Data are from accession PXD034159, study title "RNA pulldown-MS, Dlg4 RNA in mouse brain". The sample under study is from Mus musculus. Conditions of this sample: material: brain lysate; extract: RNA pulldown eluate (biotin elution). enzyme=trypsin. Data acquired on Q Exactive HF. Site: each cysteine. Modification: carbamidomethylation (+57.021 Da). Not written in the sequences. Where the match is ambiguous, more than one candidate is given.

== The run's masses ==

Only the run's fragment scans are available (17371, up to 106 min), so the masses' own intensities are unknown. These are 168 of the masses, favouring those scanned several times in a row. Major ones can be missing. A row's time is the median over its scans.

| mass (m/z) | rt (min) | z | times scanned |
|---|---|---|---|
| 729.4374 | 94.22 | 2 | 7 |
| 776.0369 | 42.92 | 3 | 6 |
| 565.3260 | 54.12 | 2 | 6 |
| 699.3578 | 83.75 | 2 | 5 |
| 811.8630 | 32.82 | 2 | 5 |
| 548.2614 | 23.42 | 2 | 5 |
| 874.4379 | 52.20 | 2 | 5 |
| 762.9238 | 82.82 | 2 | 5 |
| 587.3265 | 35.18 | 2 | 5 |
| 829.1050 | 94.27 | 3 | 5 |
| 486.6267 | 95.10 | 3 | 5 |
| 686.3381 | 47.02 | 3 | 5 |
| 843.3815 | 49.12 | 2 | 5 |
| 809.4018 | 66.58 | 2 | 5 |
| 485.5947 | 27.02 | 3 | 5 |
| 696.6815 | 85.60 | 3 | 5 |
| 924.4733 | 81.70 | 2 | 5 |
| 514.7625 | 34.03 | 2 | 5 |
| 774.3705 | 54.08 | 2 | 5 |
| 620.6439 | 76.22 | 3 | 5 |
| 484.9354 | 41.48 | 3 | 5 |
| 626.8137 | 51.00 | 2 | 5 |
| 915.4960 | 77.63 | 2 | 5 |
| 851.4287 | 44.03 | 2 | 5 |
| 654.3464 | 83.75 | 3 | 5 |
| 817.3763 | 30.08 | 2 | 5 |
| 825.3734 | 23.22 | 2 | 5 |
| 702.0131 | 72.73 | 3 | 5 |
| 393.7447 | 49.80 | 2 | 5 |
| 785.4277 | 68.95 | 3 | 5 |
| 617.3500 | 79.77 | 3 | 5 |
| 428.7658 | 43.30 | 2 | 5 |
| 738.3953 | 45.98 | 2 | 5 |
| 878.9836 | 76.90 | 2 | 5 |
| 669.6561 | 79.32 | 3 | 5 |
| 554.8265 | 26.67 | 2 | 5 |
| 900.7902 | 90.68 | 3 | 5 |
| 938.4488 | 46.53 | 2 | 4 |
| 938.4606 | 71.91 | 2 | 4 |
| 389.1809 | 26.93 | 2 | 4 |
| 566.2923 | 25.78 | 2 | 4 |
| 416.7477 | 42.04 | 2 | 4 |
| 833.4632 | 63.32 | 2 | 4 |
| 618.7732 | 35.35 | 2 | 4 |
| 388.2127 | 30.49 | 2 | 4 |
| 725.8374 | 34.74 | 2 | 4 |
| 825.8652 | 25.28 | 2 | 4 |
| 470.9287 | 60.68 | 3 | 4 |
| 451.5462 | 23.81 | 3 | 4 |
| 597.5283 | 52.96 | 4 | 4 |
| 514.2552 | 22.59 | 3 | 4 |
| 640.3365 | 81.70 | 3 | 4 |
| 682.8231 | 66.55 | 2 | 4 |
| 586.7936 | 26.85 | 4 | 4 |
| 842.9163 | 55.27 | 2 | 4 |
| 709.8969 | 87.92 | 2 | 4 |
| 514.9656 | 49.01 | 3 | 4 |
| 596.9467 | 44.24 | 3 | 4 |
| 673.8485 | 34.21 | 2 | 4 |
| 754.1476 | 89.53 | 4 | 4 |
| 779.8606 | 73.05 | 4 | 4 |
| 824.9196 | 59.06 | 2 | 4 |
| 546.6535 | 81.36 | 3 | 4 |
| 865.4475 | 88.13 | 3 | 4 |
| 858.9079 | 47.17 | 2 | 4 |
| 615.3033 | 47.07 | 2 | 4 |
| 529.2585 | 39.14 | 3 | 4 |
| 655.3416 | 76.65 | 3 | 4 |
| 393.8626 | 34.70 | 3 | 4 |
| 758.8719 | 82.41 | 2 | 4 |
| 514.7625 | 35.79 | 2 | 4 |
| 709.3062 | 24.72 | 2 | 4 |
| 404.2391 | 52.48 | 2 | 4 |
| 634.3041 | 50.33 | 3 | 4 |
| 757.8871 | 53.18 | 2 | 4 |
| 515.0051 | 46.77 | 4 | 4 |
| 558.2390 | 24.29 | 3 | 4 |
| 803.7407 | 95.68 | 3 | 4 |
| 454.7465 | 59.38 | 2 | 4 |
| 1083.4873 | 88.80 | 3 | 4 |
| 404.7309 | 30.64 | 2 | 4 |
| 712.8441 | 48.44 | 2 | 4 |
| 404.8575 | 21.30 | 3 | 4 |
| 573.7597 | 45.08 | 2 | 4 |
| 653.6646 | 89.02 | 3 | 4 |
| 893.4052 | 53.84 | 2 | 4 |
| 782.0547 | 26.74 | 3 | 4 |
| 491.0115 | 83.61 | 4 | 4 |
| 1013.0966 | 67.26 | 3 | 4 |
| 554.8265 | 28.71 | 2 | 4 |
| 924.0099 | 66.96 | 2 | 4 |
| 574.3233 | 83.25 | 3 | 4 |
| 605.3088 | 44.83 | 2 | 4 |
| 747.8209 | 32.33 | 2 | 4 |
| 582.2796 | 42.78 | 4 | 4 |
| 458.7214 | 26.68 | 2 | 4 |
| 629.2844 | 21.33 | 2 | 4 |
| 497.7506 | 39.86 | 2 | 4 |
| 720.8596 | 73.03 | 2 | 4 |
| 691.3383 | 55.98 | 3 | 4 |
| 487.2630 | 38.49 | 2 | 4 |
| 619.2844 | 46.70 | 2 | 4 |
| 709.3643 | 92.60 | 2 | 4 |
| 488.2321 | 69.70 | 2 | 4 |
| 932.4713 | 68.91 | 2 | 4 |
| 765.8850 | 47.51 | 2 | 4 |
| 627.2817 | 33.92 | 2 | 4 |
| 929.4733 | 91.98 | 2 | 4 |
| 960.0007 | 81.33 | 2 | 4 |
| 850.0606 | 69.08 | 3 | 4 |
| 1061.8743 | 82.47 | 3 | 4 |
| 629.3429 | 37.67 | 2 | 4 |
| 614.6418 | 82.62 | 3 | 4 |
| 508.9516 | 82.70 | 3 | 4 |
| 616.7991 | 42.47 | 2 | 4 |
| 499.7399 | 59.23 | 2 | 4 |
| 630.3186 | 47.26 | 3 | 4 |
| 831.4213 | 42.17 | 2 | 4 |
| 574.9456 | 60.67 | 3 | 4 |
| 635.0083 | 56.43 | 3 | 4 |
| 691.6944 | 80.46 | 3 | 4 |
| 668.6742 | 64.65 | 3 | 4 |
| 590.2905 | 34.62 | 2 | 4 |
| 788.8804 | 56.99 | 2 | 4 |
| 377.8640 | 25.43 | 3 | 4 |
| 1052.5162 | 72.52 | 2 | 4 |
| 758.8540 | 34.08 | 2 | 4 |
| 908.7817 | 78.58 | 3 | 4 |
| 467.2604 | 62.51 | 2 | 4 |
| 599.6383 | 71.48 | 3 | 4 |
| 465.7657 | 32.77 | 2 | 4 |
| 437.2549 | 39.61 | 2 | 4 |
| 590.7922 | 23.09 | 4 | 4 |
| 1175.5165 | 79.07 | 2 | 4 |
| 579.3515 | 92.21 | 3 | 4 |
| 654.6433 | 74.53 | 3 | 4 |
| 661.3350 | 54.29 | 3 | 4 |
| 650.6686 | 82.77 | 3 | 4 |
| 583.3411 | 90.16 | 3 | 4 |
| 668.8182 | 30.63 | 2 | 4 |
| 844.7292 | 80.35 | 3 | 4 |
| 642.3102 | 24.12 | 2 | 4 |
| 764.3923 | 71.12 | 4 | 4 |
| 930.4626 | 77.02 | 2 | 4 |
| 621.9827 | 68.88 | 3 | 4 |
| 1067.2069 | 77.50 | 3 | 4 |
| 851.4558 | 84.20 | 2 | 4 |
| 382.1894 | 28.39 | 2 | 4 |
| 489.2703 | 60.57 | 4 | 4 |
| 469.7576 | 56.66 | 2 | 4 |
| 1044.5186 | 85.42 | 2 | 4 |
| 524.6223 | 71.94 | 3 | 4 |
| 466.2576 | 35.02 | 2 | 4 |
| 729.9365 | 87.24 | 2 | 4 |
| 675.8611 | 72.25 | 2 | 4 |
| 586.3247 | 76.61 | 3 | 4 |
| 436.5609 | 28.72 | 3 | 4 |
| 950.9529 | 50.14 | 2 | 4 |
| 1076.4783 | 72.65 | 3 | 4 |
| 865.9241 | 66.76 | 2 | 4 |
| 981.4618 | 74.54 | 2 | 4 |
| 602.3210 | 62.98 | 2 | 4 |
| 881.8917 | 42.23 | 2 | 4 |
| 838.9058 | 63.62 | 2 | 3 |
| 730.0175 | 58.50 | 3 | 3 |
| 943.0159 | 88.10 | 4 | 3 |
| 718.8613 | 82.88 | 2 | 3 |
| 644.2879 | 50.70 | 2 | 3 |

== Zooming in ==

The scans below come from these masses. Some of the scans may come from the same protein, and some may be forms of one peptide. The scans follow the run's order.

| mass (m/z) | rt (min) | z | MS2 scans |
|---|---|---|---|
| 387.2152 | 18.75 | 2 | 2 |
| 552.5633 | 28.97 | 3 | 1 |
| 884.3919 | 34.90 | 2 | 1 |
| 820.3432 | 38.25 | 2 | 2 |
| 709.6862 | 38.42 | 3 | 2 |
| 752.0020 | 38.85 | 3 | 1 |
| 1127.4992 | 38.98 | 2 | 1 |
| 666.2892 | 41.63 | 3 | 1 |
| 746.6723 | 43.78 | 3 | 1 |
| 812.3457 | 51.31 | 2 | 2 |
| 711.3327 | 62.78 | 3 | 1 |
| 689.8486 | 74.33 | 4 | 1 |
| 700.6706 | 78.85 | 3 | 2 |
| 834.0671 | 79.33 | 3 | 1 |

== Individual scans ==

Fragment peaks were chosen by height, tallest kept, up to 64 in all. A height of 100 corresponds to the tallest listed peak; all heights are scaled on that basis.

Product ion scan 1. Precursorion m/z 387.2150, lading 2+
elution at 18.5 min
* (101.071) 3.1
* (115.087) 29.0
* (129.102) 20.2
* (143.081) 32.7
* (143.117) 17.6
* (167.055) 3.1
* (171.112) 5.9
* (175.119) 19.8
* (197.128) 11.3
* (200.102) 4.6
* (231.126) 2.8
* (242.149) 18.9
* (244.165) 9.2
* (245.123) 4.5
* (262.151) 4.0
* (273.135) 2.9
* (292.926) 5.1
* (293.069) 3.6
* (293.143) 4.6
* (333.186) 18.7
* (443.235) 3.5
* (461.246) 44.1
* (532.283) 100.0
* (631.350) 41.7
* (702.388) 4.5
Proposed sequence: AAVAQASR
Match confidence: 99%
Explained peaks: 101.071 imm(Q), 115.087 a(2), 143.081 b(2), 143.117 int AV-CO, 171.112 int AV, 175.119 y(1), 200.102 int AQ, 231.126 y(4)++, 242.149 b(3), 245.123 y(2)-NH3, 262.151 y(2), 333.186 y(3), 443.235 y(4)-H2O, 461.246 y(4), 532.283 y(5), 631.350 y(6), 702.388 y(7)

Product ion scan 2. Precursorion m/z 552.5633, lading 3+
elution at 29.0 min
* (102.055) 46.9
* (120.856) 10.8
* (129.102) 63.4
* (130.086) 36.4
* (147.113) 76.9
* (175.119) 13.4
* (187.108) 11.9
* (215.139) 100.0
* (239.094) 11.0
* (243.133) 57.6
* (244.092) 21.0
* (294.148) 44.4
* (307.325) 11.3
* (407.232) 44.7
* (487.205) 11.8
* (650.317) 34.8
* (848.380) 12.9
Proposed sequence: LEEDQEDM(ox)NELM(ox)K
Match confidence: 99%
Explained peaks: 102.055 imm(E), 129.102 y(1)-H2O, 130.086 y(1)-NH3, 147.113 y(1), 215.139 a(2), 243.133 b(2), 244.092 int DQ, 294.148 y(2), 407.232 y(3), 487.205 b(4), 650.317 y(5), 848.380 y(7)-CH4SO

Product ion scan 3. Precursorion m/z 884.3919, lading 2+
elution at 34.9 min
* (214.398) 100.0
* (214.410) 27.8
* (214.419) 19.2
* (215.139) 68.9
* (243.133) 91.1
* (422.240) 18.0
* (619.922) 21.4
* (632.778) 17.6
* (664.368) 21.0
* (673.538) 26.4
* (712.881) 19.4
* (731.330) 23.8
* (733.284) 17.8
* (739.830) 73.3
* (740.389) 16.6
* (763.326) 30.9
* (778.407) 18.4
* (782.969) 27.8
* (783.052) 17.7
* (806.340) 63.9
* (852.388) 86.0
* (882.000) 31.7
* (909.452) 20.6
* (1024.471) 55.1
Proposed sequence: LEEDQEDMNELM(ox)KK
Match confidence: 90%
Explained peaks: 215.139 a(2), 243.133 b(2), 422.240 y(3), 632.778 y(10)-NH3++, 664.368 y(5), 731.330 y(12)-CH4SO++, 763.326 y(12)++, 778.407 y(6), 852.388 prec-CH4SO++, 909.452 y(7), 1024.471 y(8)

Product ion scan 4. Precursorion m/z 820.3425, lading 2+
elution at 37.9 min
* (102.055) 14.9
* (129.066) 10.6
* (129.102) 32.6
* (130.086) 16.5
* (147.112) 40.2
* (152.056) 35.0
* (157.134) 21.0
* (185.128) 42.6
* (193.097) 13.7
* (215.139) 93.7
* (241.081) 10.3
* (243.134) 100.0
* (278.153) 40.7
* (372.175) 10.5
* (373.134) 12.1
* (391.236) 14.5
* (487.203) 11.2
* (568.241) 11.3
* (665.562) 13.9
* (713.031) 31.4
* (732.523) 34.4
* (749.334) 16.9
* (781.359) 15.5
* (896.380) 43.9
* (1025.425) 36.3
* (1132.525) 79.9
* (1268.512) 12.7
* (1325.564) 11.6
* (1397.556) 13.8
Against scan 2, the neutral mass is about 16.00 Da lighter. The peaks in common include scan 2's b(2), b(4) and y(1). Moved by the same mass: scan 2's y(2) to 278.153, y(3) to 391.236.
Proposed sequence: LEEDQEDM(ox)NELMK
Match confidence: 99%
Explained peaks: 102.055 imm(E), 129.102 y(1)-H2O, 130.086 y(1)-NH3, 147.112 y(1), 215.139 a(2), 243.134 b(2), 278.153 y(2), 372.175 b(3), 373.134 int EDQ, 391.236 y(3), 487.203 b(4), 568.241 y(9)-H2O++, 781.359 y(6), 896.380 y(7), 1025.425 y(8), 1268.512 y(10), 1397.556 y(11)

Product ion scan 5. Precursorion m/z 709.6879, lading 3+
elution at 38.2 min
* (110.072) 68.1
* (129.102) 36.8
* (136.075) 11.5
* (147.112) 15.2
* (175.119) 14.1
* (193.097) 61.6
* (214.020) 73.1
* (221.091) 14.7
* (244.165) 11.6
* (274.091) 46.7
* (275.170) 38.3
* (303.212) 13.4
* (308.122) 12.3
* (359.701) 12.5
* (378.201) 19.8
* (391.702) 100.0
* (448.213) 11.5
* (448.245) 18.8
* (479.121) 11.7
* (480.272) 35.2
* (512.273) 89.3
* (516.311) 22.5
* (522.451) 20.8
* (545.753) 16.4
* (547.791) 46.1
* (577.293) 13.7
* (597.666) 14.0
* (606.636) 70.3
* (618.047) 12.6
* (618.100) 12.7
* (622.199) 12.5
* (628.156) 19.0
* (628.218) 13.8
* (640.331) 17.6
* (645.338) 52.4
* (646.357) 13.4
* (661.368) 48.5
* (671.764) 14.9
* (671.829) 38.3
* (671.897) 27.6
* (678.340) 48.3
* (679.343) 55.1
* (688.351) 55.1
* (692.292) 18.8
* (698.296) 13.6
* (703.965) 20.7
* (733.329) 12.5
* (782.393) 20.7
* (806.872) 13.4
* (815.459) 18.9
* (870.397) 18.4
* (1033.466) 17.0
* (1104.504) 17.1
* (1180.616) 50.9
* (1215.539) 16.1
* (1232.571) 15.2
Proposed sequence: unidentified

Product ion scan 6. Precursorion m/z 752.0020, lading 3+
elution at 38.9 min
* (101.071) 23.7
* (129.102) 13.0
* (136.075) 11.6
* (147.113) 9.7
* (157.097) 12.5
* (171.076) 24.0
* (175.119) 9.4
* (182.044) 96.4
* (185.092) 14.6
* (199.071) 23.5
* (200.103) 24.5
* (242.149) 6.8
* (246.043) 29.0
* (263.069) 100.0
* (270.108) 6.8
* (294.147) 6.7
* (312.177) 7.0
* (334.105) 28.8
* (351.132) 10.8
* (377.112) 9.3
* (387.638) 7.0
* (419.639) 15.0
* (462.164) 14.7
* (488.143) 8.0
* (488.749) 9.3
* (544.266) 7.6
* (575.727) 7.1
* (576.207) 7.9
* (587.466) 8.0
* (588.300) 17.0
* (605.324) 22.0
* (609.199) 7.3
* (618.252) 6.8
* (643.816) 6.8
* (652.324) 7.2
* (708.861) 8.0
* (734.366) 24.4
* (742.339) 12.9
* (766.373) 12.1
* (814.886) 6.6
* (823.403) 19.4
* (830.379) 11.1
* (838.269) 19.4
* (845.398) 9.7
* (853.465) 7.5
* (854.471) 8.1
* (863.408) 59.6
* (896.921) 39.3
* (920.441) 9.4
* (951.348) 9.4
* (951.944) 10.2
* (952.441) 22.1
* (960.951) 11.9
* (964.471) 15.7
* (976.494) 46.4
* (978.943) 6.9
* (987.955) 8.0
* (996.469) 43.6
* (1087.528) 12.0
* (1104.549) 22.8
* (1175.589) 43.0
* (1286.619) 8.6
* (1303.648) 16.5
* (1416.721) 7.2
Proposed sequence: DM(ox)AQM(ox)NDLQAQIEESNKEK
Match confidence: 99%
Explained peaks: 101.071 imm(Q), 129.102 y(1)-H2O, 147.113 y(1), 199.071 b(2)-CH4SO, 200.103 int AQ, 242.149 int LQ, 263.069 b(2), 270.108 b(3)-CH4SO, 334.105 b(3), 377.112 int M(ox)ND, 462.164 b(4), 488.749 y(8)++, 544.266 y(9)-NH3++, 588.300 y(10)++, 605.324 y(5), 609.199 b(5), 643.816 y(11)-NH3++, 652.324 y(11)++, 708.861 y(12)++, 734.366 y(6), 814.886 y(14)-NH3++, 823.403 y(14)++, 838.269 b(7), 845.398 y(7)-H2O, 863.408 y(7), 896.921 y(15)++, 951.348 b(8), 951.944 y(16)-H2O++, 952.441 y(16)-NH3++, 960.951 y(16)++, 964.471 y(17)-CH4SO++, 976.494 y(8), 987.955 y(17)-NH3++, 996.469 y(17)++, 1087.528 y(9)-NH3, 1104.549 y(9), 1175.589 y(10), 1286.619 y(11)-NH3, 1303.648 y(11), 1416.721 y(12)

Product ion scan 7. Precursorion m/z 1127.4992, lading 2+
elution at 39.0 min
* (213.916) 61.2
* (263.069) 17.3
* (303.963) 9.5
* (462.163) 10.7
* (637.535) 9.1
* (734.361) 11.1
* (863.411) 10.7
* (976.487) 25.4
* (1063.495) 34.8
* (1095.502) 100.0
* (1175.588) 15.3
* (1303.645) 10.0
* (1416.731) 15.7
Same neutral mass as scan 6, in a different charge state and at about the same time. The peaks in common include that scan's b(2), b(4), y(6), y(7), y(8), y(10), y(11) and y(12).
Proposed sequence: DM(ox)AQM(ox)NDLQAQIEESNKEK
Match confidence: 90%
Explained peaks: 263.069 b(2), 462.163 b(4), 734.361 y(6), 863.411 y(7), 976.487 y(8), 1095.502 prec-CH4SO++, 1175.588 y(10), 1303.645 y(11), 1416.731 y(12)

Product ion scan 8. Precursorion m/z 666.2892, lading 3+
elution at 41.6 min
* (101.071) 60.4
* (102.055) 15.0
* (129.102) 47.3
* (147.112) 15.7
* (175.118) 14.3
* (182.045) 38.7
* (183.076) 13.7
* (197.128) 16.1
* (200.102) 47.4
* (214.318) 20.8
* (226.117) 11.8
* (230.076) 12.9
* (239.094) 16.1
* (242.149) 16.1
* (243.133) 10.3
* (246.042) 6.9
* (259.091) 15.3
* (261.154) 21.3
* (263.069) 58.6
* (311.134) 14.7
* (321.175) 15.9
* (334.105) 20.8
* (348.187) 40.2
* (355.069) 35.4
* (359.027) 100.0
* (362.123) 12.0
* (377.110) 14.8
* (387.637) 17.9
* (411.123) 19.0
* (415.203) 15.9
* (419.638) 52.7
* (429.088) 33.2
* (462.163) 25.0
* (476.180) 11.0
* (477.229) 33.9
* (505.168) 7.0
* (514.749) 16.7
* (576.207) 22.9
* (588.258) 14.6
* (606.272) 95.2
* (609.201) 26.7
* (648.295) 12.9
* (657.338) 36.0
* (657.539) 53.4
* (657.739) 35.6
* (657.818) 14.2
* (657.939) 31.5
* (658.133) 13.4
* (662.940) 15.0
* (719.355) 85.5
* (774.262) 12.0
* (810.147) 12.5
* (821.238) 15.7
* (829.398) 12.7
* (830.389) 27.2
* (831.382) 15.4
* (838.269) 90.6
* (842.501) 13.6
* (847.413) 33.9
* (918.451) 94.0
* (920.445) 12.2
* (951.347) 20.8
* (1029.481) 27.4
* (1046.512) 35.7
Compared with scan 7, this peptide measures about 257.14 Da lighter. Recurring here: scan 7's b(2) and b(4). Shifted by that mass: that scan's y(6) to 477.229 (y(4) here), y(7) to 606.272 (y(5) here), y(8) to 719.355 (y(6) here), y(10) to 918.451 (y(8) here), y(11) to 1046.512 (y(9) here).
Proposed sequence: DM(ox)AQM(ox)NDLQAQIEESNK
Match confidence: 99%
Explained peaks: 101.071 imm(Q), 102.055 imm(E), 129.102 y(1)-H2O, 147.112 y(1), 200.102 int AQ, 230.076 int ND, 242.149 int LQ, 243.133 int IE, 259.091 int EE, 261.154 y(2), 263.069 b(2), 334.105 b(3), 348.187 y(3), 377.110 int M(ox)ND, 415.203 y(7)-H2O++, 462.163 b(4), 477.229 y(4), 505.168 int QM(ox)ND, 514.749 y(9)-H2O++, 588.258 y(5)-H2O, 606.272 y(5), 609.201 b(5), 719.355 y(6), 821.238 b(7)-NH3, 829.398 y(7)-H2O, 830.389 y(7)-NH3, 838.269 b(7), 847.413 y(7), 918.451 y(8), 951.347 b(8), 1029.481 y(9)-NH3, 1046.512 y(9)

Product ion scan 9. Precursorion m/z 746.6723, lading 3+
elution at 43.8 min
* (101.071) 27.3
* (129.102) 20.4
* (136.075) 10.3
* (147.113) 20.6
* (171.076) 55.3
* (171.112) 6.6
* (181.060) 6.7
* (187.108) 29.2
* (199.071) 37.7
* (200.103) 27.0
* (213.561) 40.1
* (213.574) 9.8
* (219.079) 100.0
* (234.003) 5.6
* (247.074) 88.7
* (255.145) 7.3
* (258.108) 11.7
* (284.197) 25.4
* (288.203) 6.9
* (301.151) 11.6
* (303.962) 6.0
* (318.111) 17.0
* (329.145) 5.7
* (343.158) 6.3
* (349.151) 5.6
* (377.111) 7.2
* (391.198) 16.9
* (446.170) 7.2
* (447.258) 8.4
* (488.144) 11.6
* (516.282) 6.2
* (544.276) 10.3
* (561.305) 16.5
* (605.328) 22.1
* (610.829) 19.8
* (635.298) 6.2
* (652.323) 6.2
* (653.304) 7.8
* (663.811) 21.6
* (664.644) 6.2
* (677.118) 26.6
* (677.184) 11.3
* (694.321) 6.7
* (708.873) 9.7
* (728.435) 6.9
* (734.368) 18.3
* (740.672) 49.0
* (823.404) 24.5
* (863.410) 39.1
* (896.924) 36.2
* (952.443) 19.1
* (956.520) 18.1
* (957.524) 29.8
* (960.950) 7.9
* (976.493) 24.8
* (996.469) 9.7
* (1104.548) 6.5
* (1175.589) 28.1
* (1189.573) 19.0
Against scan 7, the neutral mass is about 15.99 Da lighter. The peaks in common include that scan's y(6), y(7), y(8) and y(10). Moved by the same mass: that scan's b(2) to 247.074, b(4) to 446.170.
Proposed sequence: DMAQM(ox)NDLQAQIEESNKEK
Match confidence: 99%
Explained peaks: 101.071 imm(Q), 129.102 y(1)-H2O, 147.113 y(1), 200.103 int AQ, 219.079 a(2), 247.074 b(2), 318.111 b(3), 343.158 int NDL, 377.111 int M(ox)ND, 446.170 b(4), 605.328 y(5), 652.323 y(11)++, 664.644 y(17)+++, 708.873 y(12)++, 734.368 y(6), 740.672 prec-H2O+++, 823.404 y(14)++, 863.410 y(7), 896.924 y(15)++, 952.443 y(16)-NH3++, 960.950 y(16)++, 976.493 y(8), 996.469 y(17)++, 1104.548 y(9), 1175.589 y(10)

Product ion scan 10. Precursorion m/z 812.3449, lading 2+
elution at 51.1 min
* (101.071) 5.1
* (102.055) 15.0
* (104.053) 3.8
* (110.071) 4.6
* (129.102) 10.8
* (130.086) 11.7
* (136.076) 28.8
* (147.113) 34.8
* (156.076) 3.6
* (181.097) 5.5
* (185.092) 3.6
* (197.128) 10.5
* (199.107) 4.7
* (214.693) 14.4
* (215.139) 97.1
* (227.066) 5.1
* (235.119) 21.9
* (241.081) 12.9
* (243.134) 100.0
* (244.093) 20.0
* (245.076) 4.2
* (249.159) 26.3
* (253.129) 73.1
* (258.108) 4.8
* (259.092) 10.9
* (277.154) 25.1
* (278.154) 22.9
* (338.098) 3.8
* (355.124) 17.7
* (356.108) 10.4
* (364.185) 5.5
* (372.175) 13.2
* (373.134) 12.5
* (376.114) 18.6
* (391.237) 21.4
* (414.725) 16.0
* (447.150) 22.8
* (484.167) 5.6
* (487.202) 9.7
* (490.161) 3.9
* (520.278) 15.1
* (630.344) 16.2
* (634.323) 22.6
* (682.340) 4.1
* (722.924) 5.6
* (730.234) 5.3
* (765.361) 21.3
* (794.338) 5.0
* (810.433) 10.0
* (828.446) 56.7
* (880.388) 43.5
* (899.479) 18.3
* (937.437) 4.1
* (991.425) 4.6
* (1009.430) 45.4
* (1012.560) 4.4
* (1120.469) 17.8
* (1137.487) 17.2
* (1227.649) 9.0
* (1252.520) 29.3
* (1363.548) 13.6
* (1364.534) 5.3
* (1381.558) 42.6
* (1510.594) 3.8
Relative to scan 4, the neutral mass is about 16.00 Da lighter. Recurring here: that scan's b(2), b(3), b(4), y(1), y(2) and y(3). Shifted by that mass: that scan's y(6) to 765.361, y(7) to 880.388, y(8) to 1009.430, y(10) to 1252.520, y(11) to 1381.558.
Proposed sequence: LEEDQEDMNELMK
Match confidence: 99%
Explained peaks: 101.071 imm(Q), 102.055 imm(E), 104.053 imm(M), 129.102 y(1)-H2O, 130.086 y(1)-NH3, 147.113 y(1), 215.139 a(2), 227.066 int ED-H2O, 241.081 int EE-H2O, 243.134 b(2), 244.093 int DQ, 245.076 int ED, 258.108 int QE, 259.092 int EE, 278.154 y(2), 355.124 int EDQ-H2O, 372.175 b(3), 373.134 int EDQ, 376.114 int EDM, 391.237 y(3), 487.202 b(4), 490.161 int EDMN, 520.278 y(4), 634.323 y(5), 765.361 y(6), 880.388 y(7), 991.425 y(8)-H2O, 1009.430 y(8), 1120.469 y(9)-NH3, 1137.487 y(9), 1252.520 y(10), 1363.548 y(11)-H2O, 1364.534 y(11)-NH3, 1381.558 y(11), 1510.594 y(12)

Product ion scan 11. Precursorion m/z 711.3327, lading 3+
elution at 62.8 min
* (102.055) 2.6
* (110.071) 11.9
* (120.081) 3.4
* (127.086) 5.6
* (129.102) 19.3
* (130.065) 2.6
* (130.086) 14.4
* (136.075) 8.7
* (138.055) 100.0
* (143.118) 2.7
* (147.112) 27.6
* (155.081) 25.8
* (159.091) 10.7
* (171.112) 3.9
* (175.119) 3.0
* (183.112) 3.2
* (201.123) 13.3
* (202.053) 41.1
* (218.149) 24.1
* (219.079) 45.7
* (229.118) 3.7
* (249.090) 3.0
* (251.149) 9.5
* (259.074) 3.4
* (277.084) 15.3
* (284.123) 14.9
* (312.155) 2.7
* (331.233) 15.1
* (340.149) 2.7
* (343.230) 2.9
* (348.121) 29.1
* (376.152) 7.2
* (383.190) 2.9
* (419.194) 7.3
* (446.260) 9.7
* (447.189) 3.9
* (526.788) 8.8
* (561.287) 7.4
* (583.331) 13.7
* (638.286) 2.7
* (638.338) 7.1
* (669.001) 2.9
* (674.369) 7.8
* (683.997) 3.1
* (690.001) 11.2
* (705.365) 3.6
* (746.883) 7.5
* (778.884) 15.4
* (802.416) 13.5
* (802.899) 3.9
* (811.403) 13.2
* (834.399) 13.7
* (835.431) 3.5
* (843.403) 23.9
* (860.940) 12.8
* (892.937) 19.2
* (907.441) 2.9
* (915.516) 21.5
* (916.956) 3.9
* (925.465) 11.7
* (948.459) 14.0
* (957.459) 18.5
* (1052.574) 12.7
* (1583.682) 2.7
Proposed sequence: AM(ox)EVEM(ox)EDLHLQIDDIAK
Match confidence: 99%
Explained peaks: 102.055 imm(E), 110.071 imm(H), 129.102 y(1)-H2O, 130.086 y(1)-NH3, 147.112 y(1), 155.081 b(2)-CH4SO, 201.123 y(2)-NH3, 218.149 y(2), 219.079 b(2), 229.118 int EV, 249.090 int M(ox)E-CO, 251.149 int LH, 259.074 int M(ox)E-H2O, 277.084 int M(ox)E, 284.123 b(3)-CH4SO, 331.233 y(3), 348.121 b(3), 376.152 int M(ox)EV, 383.190 b(4)-CH4SO, 419.194 a(4), 446.260 y(4), 447.189 b(4), 526.788 y(9)++, 561.287 y(5), 583.331 y(10)++, 674.369 y(6), 690.001 prec-CH4SO+++, 705.365 y(12)++, 746.883 y(13)-CH4SO++, 778.884 y(13)++, 811.403 y(14)-CH4SO++, 834.399 y(14)-H2O++, 843.403 y(14)++, 860.940 y(15)-CH4SO++, 892.937 y(15)++, 915.516 y(8), 925.465 y(16)-CH4SO++, 948.459 y(16)-H2O++, 957.459 y(16)++, 1052.574 y(9)

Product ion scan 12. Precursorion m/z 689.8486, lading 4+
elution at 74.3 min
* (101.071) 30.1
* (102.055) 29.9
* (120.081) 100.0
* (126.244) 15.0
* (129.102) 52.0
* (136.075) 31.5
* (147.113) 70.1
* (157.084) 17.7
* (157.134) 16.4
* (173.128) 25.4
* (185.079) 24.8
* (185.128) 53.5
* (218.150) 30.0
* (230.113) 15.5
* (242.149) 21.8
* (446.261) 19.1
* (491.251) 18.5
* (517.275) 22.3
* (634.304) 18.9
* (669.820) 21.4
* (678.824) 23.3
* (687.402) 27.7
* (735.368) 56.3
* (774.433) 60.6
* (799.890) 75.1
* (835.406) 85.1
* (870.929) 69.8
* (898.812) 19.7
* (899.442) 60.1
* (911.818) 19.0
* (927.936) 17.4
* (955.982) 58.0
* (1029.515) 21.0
Proposed sequence: KKHELEM(ox)DLESLEAANQSLQADLK
Match confidence: 90%
Explained peaks: 101.071 imm(Q), 102.055 imm(E), 129.102 b(2)++, 147.113 y(1), 242.149 int LQ, 446.261 y(4), 669.820 b(11)-H2O++, 678.824 b(11)++, 687.402 y(6), 735.368 b(12)++, 774.433 y(7), 799.890 b(13)++, 835.406 b(14)++, 870.929 b(15)++

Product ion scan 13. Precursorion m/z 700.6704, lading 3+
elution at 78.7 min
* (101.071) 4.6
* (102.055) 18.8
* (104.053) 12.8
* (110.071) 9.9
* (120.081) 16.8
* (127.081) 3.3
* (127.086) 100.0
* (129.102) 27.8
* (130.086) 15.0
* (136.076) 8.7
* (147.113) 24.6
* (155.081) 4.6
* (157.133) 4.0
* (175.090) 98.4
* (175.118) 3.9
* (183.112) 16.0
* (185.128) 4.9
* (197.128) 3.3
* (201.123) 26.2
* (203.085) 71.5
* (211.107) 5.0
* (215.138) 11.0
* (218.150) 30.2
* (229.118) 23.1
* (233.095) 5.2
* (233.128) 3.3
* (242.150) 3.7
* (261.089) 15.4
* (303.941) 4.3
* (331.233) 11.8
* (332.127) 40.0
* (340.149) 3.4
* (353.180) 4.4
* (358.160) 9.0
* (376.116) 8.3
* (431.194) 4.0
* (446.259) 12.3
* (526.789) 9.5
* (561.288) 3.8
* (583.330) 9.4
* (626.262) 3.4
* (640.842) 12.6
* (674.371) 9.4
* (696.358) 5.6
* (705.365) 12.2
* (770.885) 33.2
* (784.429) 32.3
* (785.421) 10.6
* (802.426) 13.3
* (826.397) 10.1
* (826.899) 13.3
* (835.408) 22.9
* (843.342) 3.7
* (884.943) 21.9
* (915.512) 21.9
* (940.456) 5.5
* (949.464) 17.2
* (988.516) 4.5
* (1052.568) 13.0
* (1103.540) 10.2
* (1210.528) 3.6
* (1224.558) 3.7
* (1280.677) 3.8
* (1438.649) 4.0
Against scan 11, this peptide measures about 31.99 Da lighter. Shared peaks include that scan's y(4), y(5), y(6), y(8), y(9), y(9)++, y(10)++ and y(12)++.
Proposed sequence: AMEVEMEDLHLQIDDIAK
Match confidence: 99%
Explained peaks: 101.071 imm(Q), 102.055 imm(E), 104.053 imm(M), 110.071 imm(H), 129.102 y(1)-H2O, 130.086 y(1)-NH3, 147.113 y(1), 157.133 int IA-CO, 175.090 a(2), 185.128 int IA, 201.123 y(2)-NH3, 203.085 b(2), 211.107 int EV-H2O, 218.150 y(2), 229.118 int EV, 233.095 int ME-CO, 242.150 int LQ, 261.089 int ME, 331.233 y(3), 332.127 b(3), 340.149 int EVE-H2O, 358.160 int EVE, 376.116 int MED, 431.194 b(4), 446.259 y(4), 526.789 y(9)++, 561.288 y(5), 583.330 y(10)++, 640.842 y(11)++, 674.371 y(6), 696.358 y(12)-H2O++, 705.365 y(12)++, 770.885 y(13)++, 802.426 y(7), 826.397 y(14)-H2O++, 826.899 y(14)-NH3++, 835.408 y(14)++, 884.943 y(15)++, 915.512 y(8), 940.456 y(16)-H2O++, 949.464 y(16)++, 1052.568 y(9), 1280.677 y(11)

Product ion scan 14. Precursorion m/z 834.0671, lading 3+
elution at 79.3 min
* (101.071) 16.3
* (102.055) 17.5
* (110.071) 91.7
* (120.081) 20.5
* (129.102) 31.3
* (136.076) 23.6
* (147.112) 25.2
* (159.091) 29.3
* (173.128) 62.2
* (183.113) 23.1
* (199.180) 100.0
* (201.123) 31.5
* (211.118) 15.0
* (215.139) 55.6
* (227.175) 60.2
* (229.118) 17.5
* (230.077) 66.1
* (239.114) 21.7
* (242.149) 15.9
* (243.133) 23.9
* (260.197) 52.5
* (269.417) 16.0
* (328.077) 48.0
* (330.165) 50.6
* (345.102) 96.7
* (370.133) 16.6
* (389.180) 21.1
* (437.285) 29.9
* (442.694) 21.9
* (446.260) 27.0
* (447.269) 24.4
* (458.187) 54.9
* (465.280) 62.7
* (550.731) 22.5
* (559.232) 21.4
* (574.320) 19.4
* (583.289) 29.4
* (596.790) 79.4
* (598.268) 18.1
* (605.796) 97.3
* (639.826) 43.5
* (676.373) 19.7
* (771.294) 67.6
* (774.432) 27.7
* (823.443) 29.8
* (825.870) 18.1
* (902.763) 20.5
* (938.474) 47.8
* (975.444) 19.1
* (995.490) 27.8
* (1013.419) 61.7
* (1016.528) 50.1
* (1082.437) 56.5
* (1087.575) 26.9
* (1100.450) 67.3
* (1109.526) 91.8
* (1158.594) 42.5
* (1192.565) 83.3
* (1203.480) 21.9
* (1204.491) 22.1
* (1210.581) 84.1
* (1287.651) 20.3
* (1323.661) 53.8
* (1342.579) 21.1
Relative to scan 12, the neutral mass is about 256.19 Da lighter. Recurring here: scan 12's y(1), y(4) and y(7). Shifted by that mass, divided by the ion's charge: scan 12's b(11)++ to 550.731 (b(9)++ here).
Proposed sequence: HELEM(ox)DLESLEAANQSLQADLK
Match confidence: 99%
Explained peaks: 101.071 imm(Q), 102.055 imm(E), 110.071 imm(H), 129.102 y(1)-H2O, 147.112 y(1), 239.114 a(2), 260.197 y(2), 330.165 int LES, 442.694 b(7)++, 446.260 y(4), 550.731 b(9)++, 574.320 y(5), 598.268 b(10)-H2O++, 771.294 b(6), 774.432 y(7), 1013.419 b(8), 1016.528 y(9), 1082.437 b(9)-H2O, 1087.575 y(10), 1100.450 b(9), 1158.594 y(11), 1287.651 y(12), 1342.579 b(11)

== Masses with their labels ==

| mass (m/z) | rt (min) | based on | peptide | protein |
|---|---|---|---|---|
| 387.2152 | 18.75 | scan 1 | AAVAQASR | Myo18a |
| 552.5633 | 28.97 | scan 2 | LEEDQEDM(ox)NELM(ox)K | Myo18a |
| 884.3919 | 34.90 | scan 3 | LEEDQEDMNELM(ox)KK | Myo18a |
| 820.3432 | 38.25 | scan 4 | LEEDQEDM(ox)NELMK | Myo18a |
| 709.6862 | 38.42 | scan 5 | unknown | - |
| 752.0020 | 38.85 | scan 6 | DM(ox)AQM(ox)NDLQAQIEESNKEK | Myo18a |
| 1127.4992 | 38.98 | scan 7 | DM(ox)AQM(ox)NDLQAQIEESNKEK | Myo18a |
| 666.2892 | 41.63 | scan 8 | DM(ox)AQM(ox)NDLQAQIEESNK | Myo18a |
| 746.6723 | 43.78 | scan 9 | DMAQM(ox)NDLQAQIEESNKEK | Myo18a |
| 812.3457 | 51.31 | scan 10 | LEEDQEDMNELMK | Myo18a |
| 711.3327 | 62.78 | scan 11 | AM(ox)EVEM(ox)EDLHLQIDDIAK | Myo18a |
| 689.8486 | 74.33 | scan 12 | KKHELEM(ox)DLESLEAANQSLQADLK | Myo18a |
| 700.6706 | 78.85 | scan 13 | AMEVEMEDLHLQIDDIAK | Myo18a |
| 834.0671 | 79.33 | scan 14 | HELEM(ox)DLESLEAANQSLQADLK | Myo18a |

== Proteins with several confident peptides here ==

- Scans 1, 2, 3, 4, 6, 7, 8, 9, 10, 11, 12, 13 and 14: 8 peptides of Unconventional myosin-XVIIIa (Myo18a, Q9JMH9). These scans cover residues 1704-1721, 1744-1757, 1760-1786 and 1896-1919 of its 2050 residues.